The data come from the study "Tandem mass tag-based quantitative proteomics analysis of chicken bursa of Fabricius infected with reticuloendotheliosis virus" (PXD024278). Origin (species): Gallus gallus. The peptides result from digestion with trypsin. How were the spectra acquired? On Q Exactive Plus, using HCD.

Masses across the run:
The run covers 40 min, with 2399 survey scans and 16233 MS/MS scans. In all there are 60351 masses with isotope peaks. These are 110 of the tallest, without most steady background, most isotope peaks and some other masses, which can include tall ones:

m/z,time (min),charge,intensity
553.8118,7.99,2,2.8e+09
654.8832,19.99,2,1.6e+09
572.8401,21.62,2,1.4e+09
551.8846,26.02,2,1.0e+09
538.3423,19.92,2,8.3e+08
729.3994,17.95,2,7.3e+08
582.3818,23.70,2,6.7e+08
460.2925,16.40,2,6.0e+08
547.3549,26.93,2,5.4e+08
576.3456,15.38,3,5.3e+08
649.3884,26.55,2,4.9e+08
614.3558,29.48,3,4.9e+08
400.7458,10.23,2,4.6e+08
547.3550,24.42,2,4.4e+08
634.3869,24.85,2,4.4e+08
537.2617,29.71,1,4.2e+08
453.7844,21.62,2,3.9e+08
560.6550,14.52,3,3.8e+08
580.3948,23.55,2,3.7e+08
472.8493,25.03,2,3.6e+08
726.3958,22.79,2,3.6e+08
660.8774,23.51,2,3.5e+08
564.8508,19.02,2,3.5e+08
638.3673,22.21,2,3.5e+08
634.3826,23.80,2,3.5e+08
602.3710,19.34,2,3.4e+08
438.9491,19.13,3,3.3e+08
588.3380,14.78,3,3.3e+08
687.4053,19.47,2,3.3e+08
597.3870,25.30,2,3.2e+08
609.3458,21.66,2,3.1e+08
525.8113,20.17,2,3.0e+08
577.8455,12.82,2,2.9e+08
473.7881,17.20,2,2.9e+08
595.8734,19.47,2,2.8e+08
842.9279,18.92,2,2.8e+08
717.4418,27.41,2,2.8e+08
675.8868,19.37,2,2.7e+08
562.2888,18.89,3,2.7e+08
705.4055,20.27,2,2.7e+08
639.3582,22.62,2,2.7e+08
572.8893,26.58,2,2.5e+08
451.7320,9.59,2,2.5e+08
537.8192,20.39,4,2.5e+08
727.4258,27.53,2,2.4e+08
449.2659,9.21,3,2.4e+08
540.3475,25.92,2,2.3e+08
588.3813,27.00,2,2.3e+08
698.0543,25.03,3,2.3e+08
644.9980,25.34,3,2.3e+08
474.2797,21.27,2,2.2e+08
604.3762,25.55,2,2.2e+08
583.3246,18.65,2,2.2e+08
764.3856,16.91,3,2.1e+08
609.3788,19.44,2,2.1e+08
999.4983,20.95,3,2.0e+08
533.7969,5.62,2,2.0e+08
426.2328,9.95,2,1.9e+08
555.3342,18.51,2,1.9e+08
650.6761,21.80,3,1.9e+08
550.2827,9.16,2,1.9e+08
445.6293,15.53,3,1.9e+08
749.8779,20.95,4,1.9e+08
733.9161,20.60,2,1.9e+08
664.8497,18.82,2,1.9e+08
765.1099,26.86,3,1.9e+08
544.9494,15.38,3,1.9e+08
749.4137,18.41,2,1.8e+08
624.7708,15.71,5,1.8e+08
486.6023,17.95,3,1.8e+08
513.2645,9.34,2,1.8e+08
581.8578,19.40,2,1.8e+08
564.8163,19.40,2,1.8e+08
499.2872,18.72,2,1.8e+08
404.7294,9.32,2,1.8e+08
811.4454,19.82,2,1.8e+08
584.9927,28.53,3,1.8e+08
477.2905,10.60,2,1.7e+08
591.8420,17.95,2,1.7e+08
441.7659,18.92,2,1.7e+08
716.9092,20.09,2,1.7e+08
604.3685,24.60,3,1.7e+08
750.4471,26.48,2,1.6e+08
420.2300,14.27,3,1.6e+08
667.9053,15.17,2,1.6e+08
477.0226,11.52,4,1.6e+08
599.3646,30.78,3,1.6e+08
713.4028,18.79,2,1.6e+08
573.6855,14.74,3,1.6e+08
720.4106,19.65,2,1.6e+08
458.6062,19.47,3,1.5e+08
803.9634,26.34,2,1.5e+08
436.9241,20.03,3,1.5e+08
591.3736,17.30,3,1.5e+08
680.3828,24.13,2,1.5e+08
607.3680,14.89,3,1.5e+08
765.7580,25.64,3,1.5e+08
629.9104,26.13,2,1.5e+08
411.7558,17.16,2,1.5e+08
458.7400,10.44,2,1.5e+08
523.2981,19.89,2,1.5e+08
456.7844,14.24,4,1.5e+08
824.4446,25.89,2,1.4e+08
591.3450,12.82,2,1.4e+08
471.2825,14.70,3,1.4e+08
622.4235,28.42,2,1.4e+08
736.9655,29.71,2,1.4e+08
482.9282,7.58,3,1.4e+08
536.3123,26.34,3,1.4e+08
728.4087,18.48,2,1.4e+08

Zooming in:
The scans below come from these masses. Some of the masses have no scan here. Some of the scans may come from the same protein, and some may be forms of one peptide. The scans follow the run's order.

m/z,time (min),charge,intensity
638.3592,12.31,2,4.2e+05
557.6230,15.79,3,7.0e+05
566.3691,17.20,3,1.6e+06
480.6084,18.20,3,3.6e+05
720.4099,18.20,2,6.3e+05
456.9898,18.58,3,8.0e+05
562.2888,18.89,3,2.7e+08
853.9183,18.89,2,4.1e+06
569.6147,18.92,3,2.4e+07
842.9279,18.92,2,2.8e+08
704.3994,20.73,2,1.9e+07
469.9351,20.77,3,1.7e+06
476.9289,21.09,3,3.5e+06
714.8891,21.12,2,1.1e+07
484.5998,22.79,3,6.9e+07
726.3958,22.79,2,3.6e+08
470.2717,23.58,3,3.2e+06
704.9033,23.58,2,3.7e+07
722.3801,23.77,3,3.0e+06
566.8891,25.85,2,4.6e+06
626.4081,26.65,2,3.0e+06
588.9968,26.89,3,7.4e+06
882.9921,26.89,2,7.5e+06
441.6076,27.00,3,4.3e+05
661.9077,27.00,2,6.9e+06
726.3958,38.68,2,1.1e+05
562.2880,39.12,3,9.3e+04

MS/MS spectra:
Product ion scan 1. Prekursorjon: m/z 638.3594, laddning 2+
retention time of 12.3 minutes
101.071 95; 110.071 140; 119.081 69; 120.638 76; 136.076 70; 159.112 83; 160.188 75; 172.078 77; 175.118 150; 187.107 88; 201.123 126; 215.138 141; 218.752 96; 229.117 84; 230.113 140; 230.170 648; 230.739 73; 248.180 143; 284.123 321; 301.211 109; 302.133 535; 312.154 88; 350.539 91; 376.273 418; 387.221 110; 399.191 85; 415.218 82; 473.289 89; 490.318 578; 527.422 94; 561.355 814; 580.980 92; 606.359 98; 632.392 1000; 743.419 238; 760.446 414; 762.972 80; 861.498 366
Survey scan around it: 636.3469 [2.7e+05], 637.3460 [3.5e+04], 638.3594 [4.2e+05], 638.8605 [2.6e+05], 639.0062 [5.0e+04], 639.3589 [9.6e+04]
Explained peaks:
- imm Q, 101.071
- a2, 159.112
- b2, 187.107
- int. DL-CO, 201.123
- int. LT, 215.138
- int. DL, 229.117
- int. TQ, 230.113
- intact tag, 230.170
- b3-H2O, 284.123
- b3, 302.133
- y1, 376.273
- a4, 387.221
- b4, 415.218
- y2-NH3, 473.289
- y2, 490.318
- y3, 561.355
- y4, 632.392
- y5-NH3, 743.419
- y5, 760.446
- y6, 861.498
Peptide call: VSDLTQAANK[+229.1629] (prob. 99%)
From: Desmin (DES, P02542)

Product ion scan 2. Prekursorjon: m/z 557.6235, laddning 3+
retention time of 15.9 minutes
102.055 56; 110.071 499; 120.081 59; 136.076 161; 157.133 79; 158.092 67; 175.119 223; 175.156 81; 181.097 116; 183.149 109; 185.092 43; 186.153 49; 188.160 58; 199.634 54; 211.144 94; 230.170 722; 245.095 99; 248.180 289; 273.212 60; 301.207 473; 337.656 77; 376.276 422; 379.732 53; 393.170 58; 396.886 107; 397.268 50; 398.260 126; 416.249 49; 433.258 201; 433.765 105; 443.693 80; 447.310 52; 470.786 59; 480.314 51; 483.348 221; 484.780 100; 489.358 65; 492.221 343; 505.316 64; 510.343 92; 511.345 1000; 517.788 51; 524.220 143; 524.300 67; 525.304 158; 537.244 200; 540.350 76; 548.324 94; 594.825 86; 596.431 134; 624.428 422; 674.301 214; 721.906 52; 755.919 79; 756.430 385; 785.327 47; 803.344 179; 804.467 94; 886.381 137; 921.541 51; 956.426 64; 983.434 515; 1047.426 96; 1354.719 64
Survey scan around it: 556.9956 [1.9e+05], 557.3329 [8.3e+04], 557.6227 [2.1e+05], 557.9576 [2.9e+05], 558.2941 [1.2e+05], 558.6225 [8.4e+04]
Explained peaks:
- imm E, 102.055
- imm H, 110.071
- y1-NH3, 158.092
- y1, 175.119
- int. PL-CO, 183.149
- int. PL, 211.144
- intact tag, 230.170
- int. PM[+15.9949], 245.095
- a1, 273.212
- b1, 301.207
- y5++, 337.656
- y6-H2O++, 393.170
- b2, 398.260
- a3, 483.348
- y8-CH4SO++, 492.221
- b3, 511.345
- y8++, 524.220
- y4, 537.244
- a4, 596.431
- b4, 624.428
- y5, 674.301
- y6-H2O, 785.327
- y6, 803.344
- y7-CH4SO, 886.381
- y8-CH4SO, 983.434
- y8, 1047.426
Peptide call: [+229.1629]-APLIPM[+15.9949]EHC[+57.0215]TTR (prob. 99%)
From: SPARC (SPARC, P36377)

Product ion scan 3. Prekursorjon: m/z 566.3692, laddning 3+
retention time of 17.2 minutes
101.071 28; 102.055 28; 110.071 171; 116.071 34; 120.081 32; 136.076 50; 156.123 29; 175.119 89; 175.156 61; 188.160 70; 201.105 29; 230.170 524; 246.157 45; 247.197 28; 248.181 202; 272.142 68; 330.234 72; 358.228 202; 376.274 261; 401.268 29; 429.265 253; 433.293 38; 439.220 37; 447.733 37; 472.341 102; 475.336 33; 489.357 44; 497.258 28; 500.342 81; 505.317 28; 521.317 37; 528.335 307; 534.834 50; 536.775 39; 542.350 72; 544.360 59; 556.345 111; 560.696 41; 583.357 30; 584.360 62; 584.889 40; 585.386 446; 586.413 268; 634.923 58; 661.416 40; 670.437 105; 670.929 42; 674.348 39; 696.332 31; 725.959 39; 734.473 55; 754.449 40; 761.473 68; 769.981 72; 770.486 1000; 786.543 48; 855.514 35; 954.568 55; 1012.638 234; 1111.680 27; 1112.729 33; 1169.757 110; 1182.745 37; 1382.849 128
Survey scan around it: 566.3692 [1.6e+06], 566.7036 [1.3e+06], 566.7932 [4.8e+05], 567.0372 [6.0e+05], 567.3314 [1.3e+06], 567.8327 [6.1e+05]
Explained peaks:
- imm Q, 101.071
- imm E, 102.055
- intact tag, 230.170
- a1, 330.234
- b1, 358.228
- y1, 376.274
- a2, 401.268
- b2, 429.265
- y4++, 472.341
- y2, 489.357
- a3, 500.342
- b3, 528.335
- b6++, 556.345
- precursor-NH3+++, 560.696
- int. PEK[+229.1629], 584.360
- y6++, 585.386
- y3, 586.413
- y7++, 634.923
- b8++, 661.416
- y8++, 670.437
- b6, 1111.680
- y6, 1169.757
Peptide call: [+229.1629]-QAVPEK[+229.1629]PLK[+229.1629] (prob. 99%)
From: Activated RNA polymerase II transcriptional coactivator p15 (LOC107055444, A0A8V0YF44)

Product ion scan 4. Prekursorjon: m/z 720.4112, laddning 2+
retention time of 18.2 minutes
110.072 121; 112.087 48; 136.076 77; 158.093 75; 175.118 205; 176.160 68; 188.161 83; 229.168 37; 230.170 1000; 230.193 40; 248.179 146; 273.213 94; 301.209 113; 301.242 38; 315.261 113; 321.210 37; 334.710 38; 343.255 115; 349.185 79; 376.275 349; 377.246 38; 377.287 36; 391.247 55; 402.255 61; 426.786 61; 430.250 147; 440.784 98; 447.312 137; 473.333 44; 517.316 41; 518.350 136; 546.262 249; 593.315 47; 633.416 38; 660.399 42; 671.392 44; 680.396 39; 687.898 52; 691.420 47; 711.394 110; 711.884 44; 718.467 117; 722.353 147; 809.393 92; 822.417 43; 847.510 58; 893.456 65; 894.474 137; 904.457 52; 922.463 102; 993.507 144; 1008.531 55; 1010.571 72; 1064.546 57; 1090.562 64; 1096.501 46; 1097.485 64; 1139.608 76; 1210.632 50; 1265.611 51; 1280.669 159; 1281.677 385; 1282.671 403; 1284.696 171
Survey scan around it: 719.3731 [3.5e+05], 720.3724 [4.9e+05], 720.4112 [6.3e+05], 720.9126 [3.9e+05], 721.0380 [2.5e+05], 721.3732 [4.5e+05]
Explained peaks:
- imm Y, 136.076
- intact tag, 230.170
- a1, 273.213
- b1, 301.209
- y1, 376.275
- a2, 402.255
- b2, 430.250
- y2, 447.312
- y3, 518.350
- b3, 593.315
- y5, 718.467
- b4, 722.353
- b5, 809.393
- y6, 847.510
- a6, 894.474
- b6-H2O, 904.457
- b6, 922.463
- b7, 993.507
- y7, 1010.571
- b8, 1064.546
- y8, 1139.608
Peptide call: [+229.1629]-AQ[+0.9840]YESIAAK[+229.1629] (prob. 99%)
From: Desmin (DES, P02542)

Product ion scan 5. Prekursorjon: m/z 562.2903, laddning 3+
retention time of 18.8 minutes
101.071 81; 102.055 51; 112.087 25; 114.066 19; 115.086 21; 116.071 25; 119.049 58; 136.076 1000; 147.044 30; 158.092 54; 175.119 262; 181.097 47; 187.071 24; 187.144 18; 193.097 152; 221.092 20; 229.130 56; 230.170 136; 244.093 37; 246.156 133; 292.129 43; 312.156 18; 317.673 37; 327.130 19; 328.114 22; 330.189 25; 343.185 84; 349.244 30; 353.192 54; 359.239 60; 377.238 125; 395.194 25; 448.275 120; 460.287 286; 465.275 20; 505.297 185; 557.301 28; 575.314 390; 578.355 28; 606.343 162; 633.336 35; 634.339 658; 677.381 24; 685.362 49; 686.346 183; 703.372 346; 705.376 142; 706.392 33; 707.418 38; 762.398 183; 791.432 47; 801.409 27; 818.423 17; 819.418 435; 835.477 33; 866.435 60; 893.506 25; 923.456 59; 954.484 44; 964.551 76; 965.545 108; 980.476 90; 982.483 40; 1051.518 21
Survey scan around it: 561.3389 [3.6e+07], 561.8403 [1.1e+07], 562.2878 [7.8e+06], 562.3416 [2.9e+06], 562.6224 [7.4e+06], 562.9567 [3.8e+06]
Explained peaks:
- imm Q, 101.071
- imm E, 102.055
- imm R-NH3, 112.087
- imm Y, 136.076
- y1-NH3, 158.092
- y1, 175.119
- int. GE, 187.071
- int. GY-CO, 193.097
- int. GY, 221.092
- y2-NH3, 229.130
- intact tag, 230.170
- int. QD, 244.093
- y2, 246.156
- int. YQ, 292.129
- y6-H2O++, 343.185
- a1, 349.244
- y3, 359.239
- b1, 377.238
- b2, 448.275
- y4, 460.287
- b3, 505.297
- y5-H2O, 557.301
- y5, 575.314
- a4, 606.343
- b4, 634.339
- a5, 677.381
- y6-H2O, 685.362
- y6-NH3, 686.346
- y6, 703.372
- b5, 705.376
- b6, 762.398
- b7-H2O, 801.409
- b7, 819.418
- y7, 866.435
- y8, 923.456
- a8, 954.484
- y9, 980.476
- b8, 982.483
- y10, 1051.518
Peptide call: [+229.1629]-FAGEAGGYQDTIAR (prob. 99%)
From: Desmin (DES, P02542)

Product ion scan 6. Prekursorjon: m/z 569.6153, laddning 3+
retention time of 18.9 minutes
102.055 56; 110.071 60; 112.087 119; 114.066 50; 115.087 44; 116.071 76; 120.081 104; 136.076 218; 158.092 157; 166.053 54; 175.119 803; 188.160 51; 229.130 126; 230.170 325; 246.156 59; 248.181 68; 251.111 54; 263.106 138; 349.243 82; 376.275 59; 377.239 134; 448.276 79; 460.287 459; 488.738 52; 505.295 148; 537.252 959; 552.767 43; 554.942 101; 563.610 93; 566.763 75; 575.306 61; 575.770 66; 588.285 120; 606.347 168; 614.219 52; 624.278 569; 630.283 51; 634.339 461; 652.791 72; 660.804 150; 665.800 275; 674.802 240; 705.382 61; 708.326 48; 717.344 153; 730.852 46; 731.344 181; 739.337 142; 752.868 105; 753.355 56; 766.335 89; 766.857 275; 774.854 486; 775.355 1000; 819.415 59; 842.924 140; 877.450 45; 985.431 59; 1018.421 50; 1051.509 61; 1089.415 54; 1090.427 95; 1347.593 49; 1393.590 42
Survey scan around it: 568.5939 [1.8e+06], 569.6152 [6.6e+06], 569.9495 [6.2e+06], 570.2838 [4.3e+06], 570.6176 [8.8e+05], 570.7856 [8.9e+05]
Against scan 5, the neutral mass is about 21.98 Da heavier. Shared peaks include scan 5's b2, b3, b4, b5, b7, y1, y2 and y4.
Explained peaks:
- imm E, 102.055
- imm R-NH3, 112.087
- imm F, 120.081
- imm Y, 136.076
- y1-NH3, 158.092
- y1, 175.119
- y2-NH3, 229.130
- intact tag, 230.170
- y2, 246.156
- a1, 349.243
- b1, 377.239
- b2, 448.276
- y4, 460.287
- b3, 505.295
- y10++, 537.252
- precursor-H2O+++, 563.610
- a4, 606.347
- y12++, 630.283
- b4, 634.339
- y13++, 665.800
- b5, 705.382
- y6-NH3, 708.326
- b7, 819.415
- y9-NH3, 985.431
Peptide call: [+229.1629]-FAGEAGGYQDTIAR plus a sodium ion in place of a proton (+21.982 Da), site not determined (prob. 90%)
From: Desmin (DES, P02542)

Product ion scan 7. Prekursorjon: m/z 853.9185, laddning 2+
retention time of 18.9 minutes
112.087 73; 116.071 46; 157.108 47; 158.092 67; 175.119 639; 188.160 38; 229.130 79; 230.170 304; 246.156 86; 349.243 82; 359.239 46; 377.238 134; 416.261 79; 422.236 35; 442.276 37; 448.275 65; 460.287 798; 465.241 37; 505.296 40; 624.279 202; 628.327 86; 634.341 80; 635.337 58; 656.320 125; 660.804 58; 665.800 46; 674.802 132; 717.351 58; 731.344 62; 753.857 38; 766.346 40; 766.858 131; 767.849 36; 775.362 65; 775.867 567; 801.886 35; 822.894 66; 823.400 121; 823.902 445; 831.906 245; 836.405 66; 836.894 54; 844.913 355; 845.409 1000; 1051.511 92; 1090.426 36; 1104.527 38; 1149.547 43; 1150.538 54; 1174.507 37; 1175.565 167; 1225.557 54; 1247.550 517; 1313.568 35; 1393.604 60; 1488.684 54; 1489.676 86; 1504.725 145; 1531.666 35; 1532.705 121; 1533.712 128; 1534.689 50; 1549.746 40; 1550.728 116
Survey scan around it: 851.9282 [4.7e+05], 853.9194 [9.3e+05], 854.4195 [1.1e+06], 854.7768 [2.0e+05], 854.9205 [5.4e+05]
The same neutral mass as scan 6, at another charge and at about the same time. A modification may sit on another residue here, which would move the fragments between the two sites. The peaks in common include that scan's b1, b2, b3, y1, y2, y4 and y13++.
Explained peaks:
- imm R-NH3, 112.087
- y1-H2O, 157.108
- y1-NH3, 158.092
- y1, 175.119
- y2-NH3, 229.130
- intact tag, 230.170
- y2, 246.156
- a1, 349.243
- y3, 359.239
- b1, 377.238
- y4-H2O, 442.276
- b2, 448.275
- y4, 460.287
- b3, 505.296
- a4, 628.327
- b4, 656.320
- y13++, 665.800
- precursor-H2O++, 844.913
- precursor-NH3++, 845.409
- y10, 1051.511
- b10, 1247.550
- y13-NH3, 1313.568
- a13, 1504.725
- b13, 1532.705
- b13 M+1, 1533.712
Peptide call: [+229.1629]-FAGEAGGYQDTIAR + a sodium ion in place of a proton (+21.982 Da) (site open) (prob. 90%)
From: Desmin (DES, P02542)

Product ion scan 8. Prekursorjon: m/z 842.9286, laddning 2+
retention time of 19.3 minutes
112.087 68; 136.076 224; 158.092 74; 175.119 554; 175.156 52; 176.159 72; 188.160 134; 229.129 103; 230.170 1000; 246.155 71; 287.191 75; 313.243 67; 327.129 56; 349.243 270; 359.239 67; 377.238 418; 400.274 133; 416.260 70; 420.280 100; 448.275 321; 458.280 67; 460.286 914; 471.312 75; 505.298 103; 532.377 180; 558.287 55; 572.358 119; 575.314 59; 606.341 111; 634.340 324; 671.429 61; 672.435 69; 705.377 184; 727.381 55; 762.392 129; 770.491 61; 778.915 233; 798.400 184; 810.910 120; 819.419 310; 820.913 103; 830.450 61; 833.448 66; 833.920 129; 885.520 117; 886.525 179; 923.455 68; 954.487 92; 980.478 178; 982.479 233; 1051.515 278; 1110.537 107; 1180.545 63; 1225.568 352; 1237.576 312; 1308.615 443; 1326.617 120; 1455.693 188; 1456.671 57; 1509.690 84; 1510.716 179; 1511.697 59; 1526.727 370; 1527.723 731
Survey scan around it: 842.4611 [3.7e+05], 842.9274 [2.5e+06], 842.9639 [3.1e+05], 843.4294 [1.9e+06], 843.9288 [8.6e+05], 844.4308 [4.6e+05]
The same neutral mass as scan 5, in a different charge state. Recurring here: that scan's y1, y2, y3, y4, y5, y8, y9 and y10.
Explained peaks:
- imm R-NH3, 112.087
- imm Y, 136.076
- y1-NH3, 158.092
- y1, 175.119
- y2-NH3, 229.129
- intact tag, 230.170
- y2, 246.155
- a1, 349.243
- y3, 359.239
- b1, 377.238
- a2, 420.280
- b2, 448.275
- y4, 460.286
- b3, 505.298
- y5-NH3, 558.287
- y5, 575.314
- a4, 606.341
- b4, 634.340
- b5, 705.377
- b6, 762.392
- b7, 819.419
- precursor-H2O++, 833.920
- y8, 923.455
- a8, 954.487
- y9, 980.478
- b8, 982.479
- y10, 1051.515
- b9, 1110.537
- y11, 1180.545
- b10, 1225.568
- y12, 1237.576
- y13, 1308.615
- b11, 1326.617
Peptide call: [+229.1629]-FAGEAGGYQDTIAR (prob. 99%)
From: Desmin (DES, P02542)

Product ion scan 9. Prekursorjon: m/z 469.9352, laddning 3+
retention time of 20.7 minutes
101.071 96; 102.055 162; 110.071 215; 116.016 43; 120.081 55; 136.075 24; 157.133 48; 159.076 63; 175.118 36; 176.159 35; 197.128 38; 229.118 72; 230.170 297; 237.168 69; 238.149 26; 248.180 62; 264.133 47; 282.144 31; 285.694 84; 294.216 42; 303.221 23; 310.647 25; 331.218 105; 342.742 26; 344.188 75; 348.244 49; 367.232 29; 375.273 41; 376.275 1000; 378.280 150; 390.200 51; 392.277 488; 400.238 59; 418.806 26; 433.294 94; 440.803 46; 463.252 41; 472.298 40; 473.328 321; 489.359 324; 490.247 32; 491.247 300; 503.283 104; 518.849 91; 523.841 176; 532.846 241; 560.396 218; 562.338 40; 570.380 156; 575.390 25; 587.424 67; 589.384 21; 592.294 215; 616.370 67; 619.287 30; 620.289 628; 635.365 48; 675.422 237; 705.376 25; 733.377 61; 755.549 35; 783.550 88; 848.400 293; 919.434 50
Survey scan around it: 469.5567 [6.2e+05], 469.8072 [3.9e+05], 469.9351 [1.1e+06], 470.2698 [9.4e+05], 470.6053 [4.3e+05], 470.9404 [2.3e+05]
Explained peaks:
- imm E, 102.055
- int. ID, 229.118
- intact tag, 230.170
- a1, 303.221
- b1, 331.218
- y1, 376.275
- a2, 463.252
- y2, 489.359
- b2, 491.247
- y3, 560.396
- a3, 592.294
- b3, 620.289
- y4, 675.422
- a4, 705.376
- b4, 733.377
- b5, 848.400
- b6, 919.434
Peptide call: [+229.1629]-TC[+57.0215]EIDALK[+229.1629] (prob. 99%)
From: Desmin (DES, P02542)

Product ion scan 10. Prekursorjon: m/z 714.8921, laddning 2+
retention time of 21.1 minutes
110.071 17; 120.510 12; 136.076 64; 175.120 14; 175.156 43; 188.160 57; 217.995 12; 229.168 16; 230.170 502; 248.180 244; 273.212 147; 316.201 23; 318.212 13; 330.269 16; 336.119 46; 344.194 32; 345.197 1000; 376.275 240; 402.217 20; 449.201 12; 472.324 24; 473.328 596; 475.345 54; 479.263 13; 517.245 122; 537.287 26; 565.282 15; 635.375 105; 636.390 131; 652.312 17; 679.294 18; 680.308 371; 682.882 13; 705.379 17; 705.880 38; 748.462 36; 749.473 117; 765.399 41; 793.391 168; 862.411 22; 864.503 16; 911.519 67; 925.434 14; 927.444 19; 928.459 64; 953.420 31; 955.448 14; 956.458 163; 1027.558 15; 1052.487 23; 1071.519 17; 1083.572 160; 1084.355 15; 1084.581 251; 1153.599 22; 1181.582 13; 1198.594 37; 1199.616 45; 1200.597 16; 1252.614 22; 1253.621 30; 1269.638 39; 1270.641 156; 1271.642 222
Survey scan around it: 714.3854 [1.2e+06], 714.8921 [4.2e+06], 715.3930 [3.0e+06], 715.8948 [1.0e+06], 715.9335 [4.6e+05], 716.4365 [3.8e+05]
Explained peaks:
- imm Y, 136.076
- intact tag, 230.170
- int. GYD, 336.119
- b1, 345.197
- y1, 376.275
- b2, 402.217
- int. GYDI, 449.201
- y2, 473.328
- a3, 537.287
- b3, 565.282
- y3, 636.390
- a4, 652.312
- b4, 680.308
- precursor-H2O++, 705.880
- y4, 749.473
- a5, 765.399
- b5, 793.391
- y5, 864.503
- a6, 928.459
- b6, 956.458
- y6, 1027.558
- y7, 1084.581
Peptide call: [+229.1629]-N[+0.9840]GYDIYPK[+229.1629] (prob. 99%)
From: Tripeptidyl-peptidase 2 (TPP2, A0A1D5P774)

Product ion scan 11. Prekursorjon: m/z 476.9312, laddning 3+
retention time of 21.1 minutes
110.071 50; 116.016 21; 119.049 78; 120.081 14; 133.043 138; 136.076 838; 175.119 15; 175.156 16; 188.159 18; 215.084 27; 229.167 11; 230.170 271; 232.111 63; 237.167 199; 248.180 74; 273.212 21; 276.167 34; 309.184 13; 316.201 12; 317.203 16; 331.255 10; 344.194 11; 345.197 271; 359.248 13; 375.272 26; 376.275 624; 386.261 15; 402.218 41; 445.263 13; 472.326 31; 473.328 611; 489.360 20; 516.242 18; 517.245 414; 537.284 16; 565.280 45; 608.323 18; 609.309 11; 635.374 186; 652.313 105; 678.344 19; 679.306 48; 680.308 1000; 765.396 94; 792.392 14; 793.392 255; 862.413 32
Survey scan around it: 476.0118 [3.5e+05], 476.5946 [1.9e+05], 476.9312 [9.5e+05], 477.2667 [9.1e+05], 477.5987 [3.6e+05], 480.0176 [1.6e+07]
Same neutral mass as scan 10, at another charge and at about the same time. Recurring here: that scan's b1, b2, b3, b4, b5, y1 and y2.
Explained peaks:
- imm Y, 136.076
- intact tag, 230.170
- y2++, 237.167
- a1, 317.203
- b1, 345.197
- y1-NH3, 359.248
- y1, 376.275
- b2, 402.218
- y2, 473.328
- a3, 537.284
- b3, 565.280
- a4, 652.313
- b4, 680.308
- a5, 765.396
- b5, 793.392
Peptide call: [+229.1629]-N[+0.9840]GYDIYPK[+229.1629] (prob. 99%)
From: Tripeptidyl-peptidase 2 (TPP2, A0A1D5P774)

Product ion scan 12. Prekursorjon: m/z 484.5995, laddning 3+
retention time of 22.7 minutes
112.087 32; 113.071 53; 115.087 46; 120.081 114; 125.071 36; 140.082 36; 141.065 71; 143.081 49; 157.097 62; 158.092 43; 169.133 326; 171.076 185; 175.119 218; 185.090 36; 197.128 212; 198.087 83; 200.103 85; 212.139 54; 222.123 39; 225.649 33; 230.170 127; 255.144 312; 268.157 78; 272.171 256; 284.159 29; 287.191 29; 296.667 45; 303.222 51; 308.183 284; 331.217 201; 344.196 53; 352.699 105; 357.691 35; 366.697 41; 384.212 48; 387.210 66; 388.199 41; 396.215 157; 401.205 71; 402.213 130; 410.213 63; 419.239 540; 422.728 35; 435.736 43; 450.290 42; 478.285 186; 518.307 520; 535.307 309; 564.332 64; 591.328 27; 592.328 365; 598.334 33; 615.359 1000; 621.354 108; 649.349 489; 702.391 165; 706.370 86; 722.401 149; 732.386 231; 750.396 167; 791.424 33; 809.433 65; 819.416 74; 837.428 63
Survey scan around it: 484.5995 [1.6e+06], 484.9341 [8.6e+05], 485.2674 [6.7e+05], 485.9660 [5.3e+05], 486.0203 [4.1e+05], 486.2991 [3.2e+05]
Explained peaks:
- imm R-NH3, 112.087
- imm F, 120.081
- int. SP-CO, 157.097
- y1-NH3, 158.092
- int. PV-CO, 169.133
- y1, 175.119
- int. SP, 185.090
- int. PV, 197.128
- intact tag, 230.170
- y2-NH3, 255.144
- y2, 272.171
- int. SPV, 284.159
- a1, 303.222
- y5++, 308.183
- b1, 331.217
- int. PVF, 344.196
- y3-NH3, 402.213
- y3, 419.239
- a2, 450.290
- b2, 478.285
- y4, 518.307
- b3, 535.307
- a4, 564.332
- b4, 592.328
- y5-NH3, 598.334
- y5, 615.359
- a5, 621.354
- b5, 649.349
- y6, 702.391
- a6, 722.401
- b6-H2O, 732.386
- b6, 750.396
- a7, 809.433
- b7-H2O, 819.416
- b7, 837.428
Peptide call: [+229.1629]-TFGGGTSPVFPR (prob. 99%)
From: Desmin (DES, P02542)

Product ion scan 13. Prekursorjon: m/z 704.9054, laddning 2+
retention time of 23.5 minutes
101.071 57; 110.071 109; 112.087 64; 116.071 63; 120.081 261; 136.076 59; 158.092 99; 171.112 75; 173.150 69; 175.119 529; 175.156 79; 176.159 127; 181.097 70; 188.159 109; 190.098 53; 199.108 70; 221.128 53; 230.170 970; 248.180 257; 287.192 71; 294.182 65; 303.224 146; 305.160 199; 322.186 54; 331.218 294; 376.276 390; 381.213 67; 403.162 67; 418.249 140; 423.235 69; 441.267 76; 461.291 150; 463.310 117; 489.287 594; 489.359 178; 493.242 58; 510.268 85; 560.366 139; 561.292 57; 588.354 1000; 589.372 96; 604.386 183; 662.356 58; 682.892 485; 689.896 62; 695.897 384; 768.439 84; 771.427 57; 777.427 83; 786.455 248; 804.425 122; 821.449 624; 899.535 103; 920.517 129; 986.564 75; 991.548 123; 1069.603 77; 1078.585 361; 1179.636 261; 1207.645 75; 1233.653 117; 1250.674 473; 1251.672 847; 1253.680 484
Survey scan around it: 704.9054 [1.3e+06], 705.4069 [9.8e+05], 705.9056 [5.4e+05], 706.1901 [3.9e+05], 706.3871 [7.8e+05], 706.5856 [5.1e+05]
Explained peaks:
- imm R-NH3, 112.087
- imm F, 120.081
- y1-NH3, 158.092
- int. AV, 171.112
- y1, 175.119
- int. PT-H2O, 181.097
- int. PT, 199.108
- intact tag, 230.170
- a1, 303.224
- y2-NH3, 305.160
- y2, 322.186
- b1, 331.218
- b2, 418.249
- y3, 423.235
- a3, 461.291
- b3, 489.287
- y4-NH3, 493.242
- y4, 510.268
- b4, 588.354
- precursor-H2O++, 695.897
- b6-H2O, 768.439
- b6, 786.455
- y7-NH3, 804.425
- y7, 821.449
- b7, 899.535
- y8, 920.517
- b8, 986.564
- y9, 991.548
- b9-H2O, 1069.603
- y10, 1078.585
Peptide call: [+229.1629]-TSAVPTLSTFR (prob. 99%)
From: Desmin (DES, P02542)

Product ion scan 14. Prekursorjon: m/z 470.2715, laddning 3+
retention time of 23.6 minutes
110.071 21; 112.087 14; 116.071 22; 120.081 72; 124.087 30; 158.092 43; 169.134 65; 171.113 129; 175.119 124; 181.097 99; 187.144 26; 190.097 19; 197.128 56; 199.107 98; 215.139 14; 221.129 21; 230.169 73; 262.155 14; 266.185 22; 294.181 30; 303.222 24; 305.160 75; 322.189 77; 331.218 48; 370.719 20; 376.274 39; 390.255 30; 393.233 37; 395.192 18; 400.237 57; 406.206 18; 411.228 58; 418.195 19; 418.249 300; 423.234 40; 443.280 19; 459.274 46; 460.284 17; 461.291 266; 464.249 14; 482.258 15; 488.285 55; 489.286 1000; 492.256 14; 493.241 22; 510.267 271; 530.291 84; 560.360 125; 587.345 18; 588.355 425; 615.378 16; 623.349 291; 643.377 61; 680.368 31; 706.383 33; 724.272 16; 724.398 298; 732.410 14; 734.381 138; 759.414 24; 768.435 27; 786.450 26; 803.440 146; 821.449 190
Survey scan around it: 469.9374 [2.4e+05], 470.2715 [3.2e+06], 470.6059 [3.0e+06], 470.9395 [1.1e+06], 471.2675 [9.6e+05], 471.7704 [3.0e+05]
Same neutral mass as scan 13, in a different charge state and at about the same time. The peaks in common include scan 13's b3, b4, b6, y1, y2, y3, y4 and y7.
Explained peaks:
- imm R-NH3, 112.087
- imm F, 120.081
- y1-NH3, 158.092
- int. VP-CO, 169.134
- int. AV, 171.113
- y1, 175.119
- int. PT-H2O, 181.097
- int. TL-CO, 187.144
- int. VP, 197.128
- int. PT, 199.107
- int. TL, 215.139
- intact tag, 230.169
- a1, 303.222
- y2-NH3, 305.160
- y2, 322.189
- b1, 331.218
- a2, 390.255
- b2-H2O, 400.237
- y3-NH3, 406.206
- y7++, 411.228
- b2, 418.249
- y3, 423.234
- a3, 461.291
- b3, 489.286
- y4-H2O, 492.256
- y4-NH3, 493.241
- y4, 510.267
- a4, 560.360
- b4, 588.355
- y5, 623.349
- y6-H2O, 706.383
- y6, 724.398
- b6, 786.450
- y7-H2O, 803.440
- y7, 821.449
Peptide call: [+229.1629]-TSAVPTLSTFR (prob. 99%)
From: Desmin (DES, P02542)

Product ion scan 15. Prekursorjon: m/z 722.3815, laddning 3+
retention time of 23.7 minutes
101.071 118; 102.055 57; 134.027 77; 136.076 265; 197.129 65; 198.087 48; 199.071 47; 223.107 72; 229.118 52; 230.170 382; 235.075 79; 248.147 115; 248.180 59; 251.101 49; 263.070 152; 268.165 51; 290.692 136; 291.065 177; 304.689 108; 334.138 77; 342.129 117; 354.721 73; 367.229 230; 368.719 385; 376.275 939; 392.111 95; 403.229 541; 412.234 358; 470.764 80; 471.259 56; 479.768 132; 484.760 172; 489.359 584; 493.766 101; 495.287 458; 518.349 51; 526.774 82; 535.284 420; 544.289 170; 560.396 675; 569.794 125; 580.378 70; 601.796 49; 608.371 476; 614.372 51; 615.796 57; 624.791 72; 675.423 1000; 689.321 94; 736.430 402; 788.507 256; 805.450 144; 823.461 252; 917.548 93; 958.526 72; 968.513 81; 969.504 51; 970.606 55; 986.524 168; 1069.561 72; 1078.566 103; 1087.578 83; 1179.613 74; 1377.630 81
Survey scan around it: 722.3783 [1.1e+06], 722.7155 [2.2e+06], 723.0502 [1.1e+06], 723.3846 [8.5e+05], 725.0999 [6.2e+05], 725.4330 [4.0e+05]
Explained peaks: no assignments
Peptide call: not identified

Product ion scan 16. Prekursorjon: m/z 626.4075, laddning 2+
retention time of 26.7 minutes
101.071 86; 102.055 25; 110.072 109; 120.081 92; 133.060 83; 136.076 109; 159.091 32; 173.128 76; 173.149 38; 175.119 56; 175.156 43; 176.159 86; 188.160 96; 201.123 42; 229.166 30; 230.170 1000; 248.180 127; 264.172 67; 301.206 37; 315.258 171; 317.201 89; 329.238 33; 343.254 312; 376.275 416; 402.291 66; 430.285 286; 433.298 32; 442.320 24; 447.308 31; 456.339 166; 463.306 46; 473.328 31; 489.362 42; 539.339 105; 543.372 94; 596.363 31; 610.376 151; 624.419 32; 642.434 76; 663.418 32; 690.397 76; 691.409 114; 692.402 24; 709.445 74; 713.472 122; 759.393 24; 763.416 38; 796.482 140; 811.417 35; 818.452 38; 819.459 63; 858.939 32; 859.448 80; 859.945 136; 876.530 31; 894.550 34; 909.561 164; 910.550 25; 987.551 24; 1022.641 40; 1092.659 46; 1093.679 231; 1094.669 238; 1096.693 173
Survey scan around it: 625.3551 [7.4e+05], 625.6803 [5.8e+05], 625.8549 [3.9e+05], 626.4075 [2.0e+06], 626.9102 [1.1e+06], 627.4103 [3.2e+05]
Explained peaks:
- imm Y, 136.076
- intact tag, 230.170
- a1, 315.258
- b1, 343.254
- y1, 376.275
- b2, 456.339
- y2, 539.339
- b3, 543.372
- y3, 596.363
- y4, 709.445
- b5, 713.472
- y5, 796.482
- b6, 876.530
- y6, 909.561
Peptide call: [+229.1629]-LISIGYK[+229.1629] (prob. 99%)
From: ATP binding cassette subfamily C member 13 (pseudo (ABCC13, A0A8V0XVQ9)

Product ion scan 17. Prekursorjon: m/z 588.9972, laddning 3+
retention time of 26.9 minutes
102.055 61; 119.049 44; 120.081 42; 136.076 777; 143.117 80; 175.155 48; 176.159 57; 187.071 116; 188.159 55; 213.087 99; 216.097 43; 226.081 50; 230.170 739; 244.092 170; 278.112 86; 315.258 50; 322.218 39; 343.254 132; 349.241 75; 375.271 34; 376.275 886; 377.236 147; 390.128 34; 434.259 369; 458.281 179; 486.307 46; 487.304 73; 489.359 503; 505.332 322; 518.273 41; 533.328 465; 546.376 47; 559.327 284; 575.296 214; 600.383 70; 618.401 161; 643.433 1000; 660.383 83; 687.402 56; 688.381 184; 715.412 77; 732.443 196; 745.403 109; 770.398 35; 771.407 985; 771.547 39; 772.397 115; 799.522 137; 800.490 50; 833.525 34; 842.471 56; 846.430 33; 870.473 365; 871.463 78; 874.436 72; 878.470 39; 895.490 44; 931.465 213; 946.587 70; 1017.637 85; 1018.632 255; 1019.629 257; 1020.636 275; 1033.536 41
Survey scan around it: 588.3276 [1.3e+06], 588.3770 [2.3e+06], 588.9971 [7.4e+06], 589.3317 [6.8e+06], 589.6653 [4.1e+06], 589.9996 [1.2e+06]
Explained peaks:
- imm E, 102.055
- imm Y, 136.076
- int. PD, 213.087
- int. NE-CO, 216.097
- int. NE-H2O, 226.081
- intact tag, 230.170
- int. NE, 244.092
- int. YN, 278.112
- a1, 315.258
- b1, 343.254
- y1, 376.275
- b2, 458.281
- y2, 489.359
- b3, 559.327
- y3, 618.401
- y4-NH3, 715.412
- y4, 732.443
- b5, 771.407
- b6, 870.473
- b7, 1033.536
Peptide call: [+229.1629]-LDTPDVYNELK[+229.1629] (prob. 99%)
From: Tripeptidyl-peptidase 2 (TPP2, A0A1D5P774)

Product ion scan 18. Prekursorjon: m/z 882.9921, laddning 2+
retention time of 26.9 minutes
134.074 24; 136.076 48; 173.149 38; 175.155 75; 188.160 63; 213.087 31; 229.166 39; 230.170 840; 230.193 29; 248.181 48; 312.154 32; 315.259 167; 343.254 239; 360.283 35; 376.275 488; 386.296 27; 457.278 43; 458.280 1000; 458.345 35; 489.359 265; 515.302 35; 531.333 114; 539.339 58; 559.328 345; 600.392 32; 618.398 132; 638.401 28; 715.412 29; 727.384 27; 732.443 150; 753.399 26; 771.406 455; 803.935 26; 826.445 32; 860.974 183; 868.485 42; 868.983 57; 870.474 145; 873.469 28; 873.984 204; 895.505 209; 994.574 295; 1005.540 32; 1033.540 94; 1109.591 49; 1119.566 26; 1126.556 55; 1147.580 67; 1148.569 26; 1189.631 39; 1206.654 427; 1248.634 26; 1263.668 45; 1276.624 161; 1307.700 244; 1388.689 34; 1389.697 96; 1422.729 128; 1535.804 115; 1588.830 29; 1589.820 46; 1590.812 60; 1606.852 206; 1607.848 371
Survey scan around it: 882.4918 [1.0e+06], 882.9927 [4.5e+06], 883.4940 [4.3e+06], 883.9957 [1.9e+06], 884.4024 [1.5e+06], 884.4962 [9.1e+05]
The same neutral mass as scan 17, at another charge and at about the same time. Recurring here: scan 17's b3, b5, b6, b7, y1, y2, y3 and y4.
Explained peaks:
- imm Y, 136.076
- int. PD, 213.087
- intact tag, 230.170
- int. PDV, 312.154
- a1, 315.259
- b1, 343.254
- y1, 376.275
- b2, 458.280
- y2, 489.359
- a3, 531.333
- b3, 559.328
- y3-H2O, 600.392
- y3, 618.398
- y4-NH3, 715.412
- y4, 732.443
- b5-H2O, 753.399
- b5, 771.406
- b6, 870.474
- precursor-H2O++, 873.984
- y5, 895.505
- y6, 994.574
- a7, 1005.540
- b7, 1033.540
- y7, 1109.591
- b8, 1147.580
- y8-NH3, 1189.631
- y8, 1206.654
- a9, 1248.634
- b9, 1276.624
- y9, 1307.700
- b10, 1389.697
- y10, 1422.729
Peptide call: [+229.1629]-LDTPDVYNELK[+229.1629] (prob. 99%)
From: Tripeptidyl-peptidase 2 (TPP2, A0A1D5P774)

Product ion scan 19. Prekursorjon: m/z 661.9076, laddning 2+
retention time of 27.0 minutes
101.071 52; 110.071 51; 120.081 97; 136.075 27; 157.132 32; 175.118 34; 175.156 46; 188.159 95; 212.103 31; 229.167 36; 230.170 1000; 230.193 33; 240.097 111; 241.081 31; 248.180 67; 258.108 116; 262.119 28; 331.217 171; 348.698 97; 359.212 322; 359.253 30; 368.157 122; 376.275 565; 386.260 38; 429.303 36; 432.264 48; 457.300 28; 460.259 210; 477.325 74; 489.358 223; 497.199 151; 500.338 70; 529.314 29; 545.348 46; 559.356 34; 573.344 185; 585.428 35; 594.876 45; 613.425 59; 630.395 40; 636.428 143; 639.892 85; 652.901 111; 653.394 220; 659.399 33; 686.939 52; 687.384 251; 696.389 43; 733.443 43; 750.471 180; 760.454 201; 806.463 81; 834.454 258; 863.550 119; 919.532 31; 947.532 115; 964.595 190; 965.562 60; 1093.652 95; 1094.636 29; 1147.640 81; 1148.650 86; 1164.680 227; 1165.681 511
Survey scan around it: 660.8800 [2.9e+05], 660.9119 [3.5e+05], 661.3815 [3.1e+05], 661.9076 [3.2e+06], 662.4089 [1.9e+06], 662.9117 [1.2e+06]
Explained peaks:
- imm F, 120.081
- intact tag, 230.170
- int. NF, 262.119
- a1, 331.217
- b1, 359.212
- y1, 376.275
- a2, 432.264
- b2, 460.259
- y2, 489.358
- a3, 545.348
- b3, 573.344
- y3, 636.428
- precursor-H2O++, 652.901
- precursor-NH3++, 653.394
- b4, 687.384
- y4-NH3, 733.443
- y4, 750.471
- a5, 806.463
- b5, 834.454
- y5, 863.550
- b6, 947.532
- y6, 964.595
Peptide call: [+229.1629]-ETLNFLK[+229.1629] (prob. 99%)
From: AT-hook containing transcription factor 1 (AHCTF1, A0A8V0Y5R2)

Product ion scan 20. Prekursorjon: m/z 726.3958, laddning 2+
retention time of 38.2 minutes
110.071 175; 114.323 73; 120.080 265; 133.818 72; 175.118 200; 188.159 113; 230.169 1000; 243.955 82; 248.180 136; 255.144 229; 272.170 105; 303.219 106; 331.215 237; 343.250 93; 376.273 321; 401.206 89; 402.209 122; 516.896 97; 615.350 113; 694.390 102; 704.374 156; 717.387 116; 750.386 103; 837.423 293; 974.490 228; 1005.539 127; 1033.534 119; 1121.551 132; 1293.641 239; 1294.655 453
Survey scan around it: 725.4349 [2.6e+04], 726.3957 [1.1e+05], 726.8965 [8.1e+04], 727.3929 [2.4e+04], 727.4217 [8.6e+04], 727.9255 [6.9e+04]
The same neutral mass as scan 12, in a different charge state, but 15 min later. The peaks in common include scan 12's b1, b6, b7, y1, y2 and y5.
Explained peaks:
- imm F, 120.080
- y1, 175.118
- intact tag, 230.169
- y2-NH3, 255.144
- y2, 272.170
- a1, 303.219
- b1, 331.215
- y3-NH3, 402.209
- y5, 615.350
- precursor-H2O++, 717.387
- b6, 750.386
- b7, 837.423
- y10, 974.490
- a9, 1005.539
- b9, 1033.534
- y11, 1121.551
Peptide call: [+229.1629]-TFGGGTSPVFPR (prob. 99%)
From: Desmin (DES, P02542)

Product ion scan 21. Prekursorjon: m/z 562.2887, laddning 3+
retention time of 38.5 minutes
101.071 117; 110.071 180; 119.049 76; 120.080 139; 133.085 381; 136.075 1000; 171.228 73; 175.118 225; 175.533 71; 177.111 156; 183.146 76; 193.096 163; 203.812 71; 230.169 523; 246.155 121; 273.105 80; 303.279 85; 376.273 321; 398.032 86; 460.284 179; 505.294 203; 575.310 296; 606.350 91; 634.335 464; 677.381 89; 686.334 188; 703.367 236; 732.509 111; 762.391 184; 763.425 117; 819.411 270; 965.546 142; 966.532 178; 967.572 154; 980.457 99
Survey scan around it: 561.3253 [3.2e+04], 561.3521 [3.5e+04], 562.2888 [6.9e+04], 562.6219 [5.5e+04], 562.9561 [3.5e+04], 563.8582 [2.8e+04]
The same neutral mass as scan 8, at another charge, but 19 min later. Recurring here: that scan's b3, b4, b6, b7, y1, y2, y4 and y5.
Explained peaks:
- imm Q, 101.071
- imm F, 120.080
- imm Y, 136.075
- y1, 175.118
- intact tag, 230.169
- y2, 246.155
- y4, 460.284
- b3, 505.294
- y5, 575.310
- b4, 634.335
- y6, 703.367
- b6, 762.391
- b7, 819.411
Peptide call: [+229.1629]-FAGEAGGYQDTIAR (prob. 99%)
From: Desmin (DES, P02542)

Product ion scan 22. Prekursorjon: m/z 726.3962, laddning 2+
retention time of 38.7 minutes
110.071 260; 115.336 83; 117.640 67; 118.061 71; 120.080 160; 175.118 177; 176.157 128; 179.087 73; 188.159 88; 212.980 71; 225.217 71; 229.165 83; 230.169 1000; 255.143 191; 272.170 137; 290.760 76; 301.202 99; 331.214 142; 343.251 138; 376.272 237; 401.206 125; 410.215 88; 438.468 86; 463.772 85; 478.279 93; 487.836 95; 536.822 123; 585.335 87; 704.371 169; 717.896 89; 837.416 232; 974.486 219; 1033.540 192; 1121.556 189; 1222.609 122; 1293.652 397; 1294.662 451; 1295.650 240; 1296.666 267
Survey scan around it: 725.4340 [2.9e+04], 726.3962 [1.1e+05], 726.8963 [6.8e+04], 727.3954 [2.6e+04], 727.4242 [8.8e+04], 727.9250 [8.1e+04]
Same precursor as scan 20. Recurring here: that scan's b1, b7, b9, y1, y2, y10 and y11.
Explained peaks:
- imm F, 120.080
- y1, 175.118
- intact tag, 230.169
- y2-NH3, 255.143
- y2, 272.170
- b1, 331.214
- b2, 478.279
- b7, 837.416
- y10, 974.486
- b9, 1033.540
- y11, 1121.556
Peptide call: [+229.1629]-TFGGGTSPVFPR (prob. 99%)
From: Desmin (DES, P02542)

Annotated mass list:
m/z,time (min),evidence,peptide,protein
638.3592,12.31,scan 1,VSDLTQAANK[+229.1629],DES
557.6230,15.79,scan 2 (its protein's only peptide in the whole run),[+229.1629]-APLIPM[+15.9949]EHC[+57.0215]TTR,SPARC (rests on one peptide)
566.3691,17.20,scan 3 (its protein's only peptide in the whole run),[+229.1629]-QAVPEK[+229.1629]PLK[+229.1629],Activated RNA polymerase II transcriptional coactivator p15 (A0A8V0YF44) (rests on one peptide)
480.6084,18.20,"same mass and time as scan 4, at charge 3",[+229.1629]-AQ[+0.9840]YESIAAK[+229.1629],DES
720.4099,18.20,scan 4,[+229.1629]-AQ[+0.9840]YESIAAK[+229.1629],DES
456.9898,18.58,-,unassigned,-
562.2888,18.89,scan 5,[+229.1629]-FAGEAGGYQDTIAR,DES
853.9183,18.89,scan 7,[+229.1629]-FAGEAGGYQDTIAR + a sodium ion in place of a proton (+21.982 Da) (site open),DES
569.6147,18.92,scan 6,[+229.1629]-FAGEAGGYQDTIAR with a sodium ion in place of a proton (+21.982 Da); the site is not settled,DES
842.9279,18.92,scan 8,[+229.1629]-FAGEAGGYQDTIAR,DES
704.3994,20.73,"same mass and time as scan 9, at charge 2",[+229.1629]-TC[+57.0215]EIDALK[+229.1629],DES
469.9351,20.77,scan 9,[+229.1629]-TC[+57.0215]EIDALK[+229.1629],DES
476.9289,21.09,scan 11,[+229.1629]-N[+0.9840]GYDIYPK[+229.1629],TPP2
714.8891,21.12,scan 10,[+229.1629]-N[+0.9840]GYDIYPK[+229.1629],TPP2
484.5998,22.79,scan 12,[+229.1629]-TFGGGTSPVFPR,DES
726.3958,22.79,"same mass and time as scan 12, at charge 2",[+229.1629]-TFGGGTSPVFPR,DES
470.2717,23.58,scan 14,[+229.1629]-TSAVPTLSTFR,DES
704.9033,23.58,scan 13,[+229.1629]-TSAVPTLSTFR,DES
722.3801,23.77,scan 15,unassigned,-
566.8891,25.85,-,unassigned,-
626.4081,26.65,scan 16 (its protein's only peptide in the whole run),[+229.1629]-LISIGYK[+229.1629],ABCC13 (rests on one peptide)
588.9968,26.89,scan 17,[+229.1629]-LDTPDVYNELK[+229.1629],TPP2
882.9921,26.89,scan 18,[+229.1629]-LDTPDVYNELK[+229.1629],TPP2
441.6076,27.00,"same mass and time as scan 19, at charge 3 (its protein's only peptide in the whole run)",[+229.1629]-ETLNFLK[+229.1629],AHCTF1 (rests on one peptide)
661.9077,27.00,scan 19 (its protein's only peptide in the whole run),[+229.1629]-ETLNFLK[+229.1629],AHCTF1 (rests on one peptide)
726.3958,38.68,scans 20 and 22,[+229.1629]-TFGGGTSPVFPR,DES
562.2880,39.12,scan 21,[+229.1629]-FAGEAGGYQDTIAR,DES

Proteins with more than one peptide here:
- Scans 1, 4, 5, 6, 7, 8, 9, 12, 13, 14, 20, 21 and 22: 6 peptides of Desmin (DES, P02542). These scans cover residues 17-28, 50-60, 271-279, 292-301, 324-331 and 348-361 of its 464 residues.
- Scans 10, 11, 17 and 18: 2 peptides of Tripeptidyl-peptidase 2 (TPP2, A0A1D5P774). These scans cover residues 172-179 and 1105-1115 of its 1318 residues.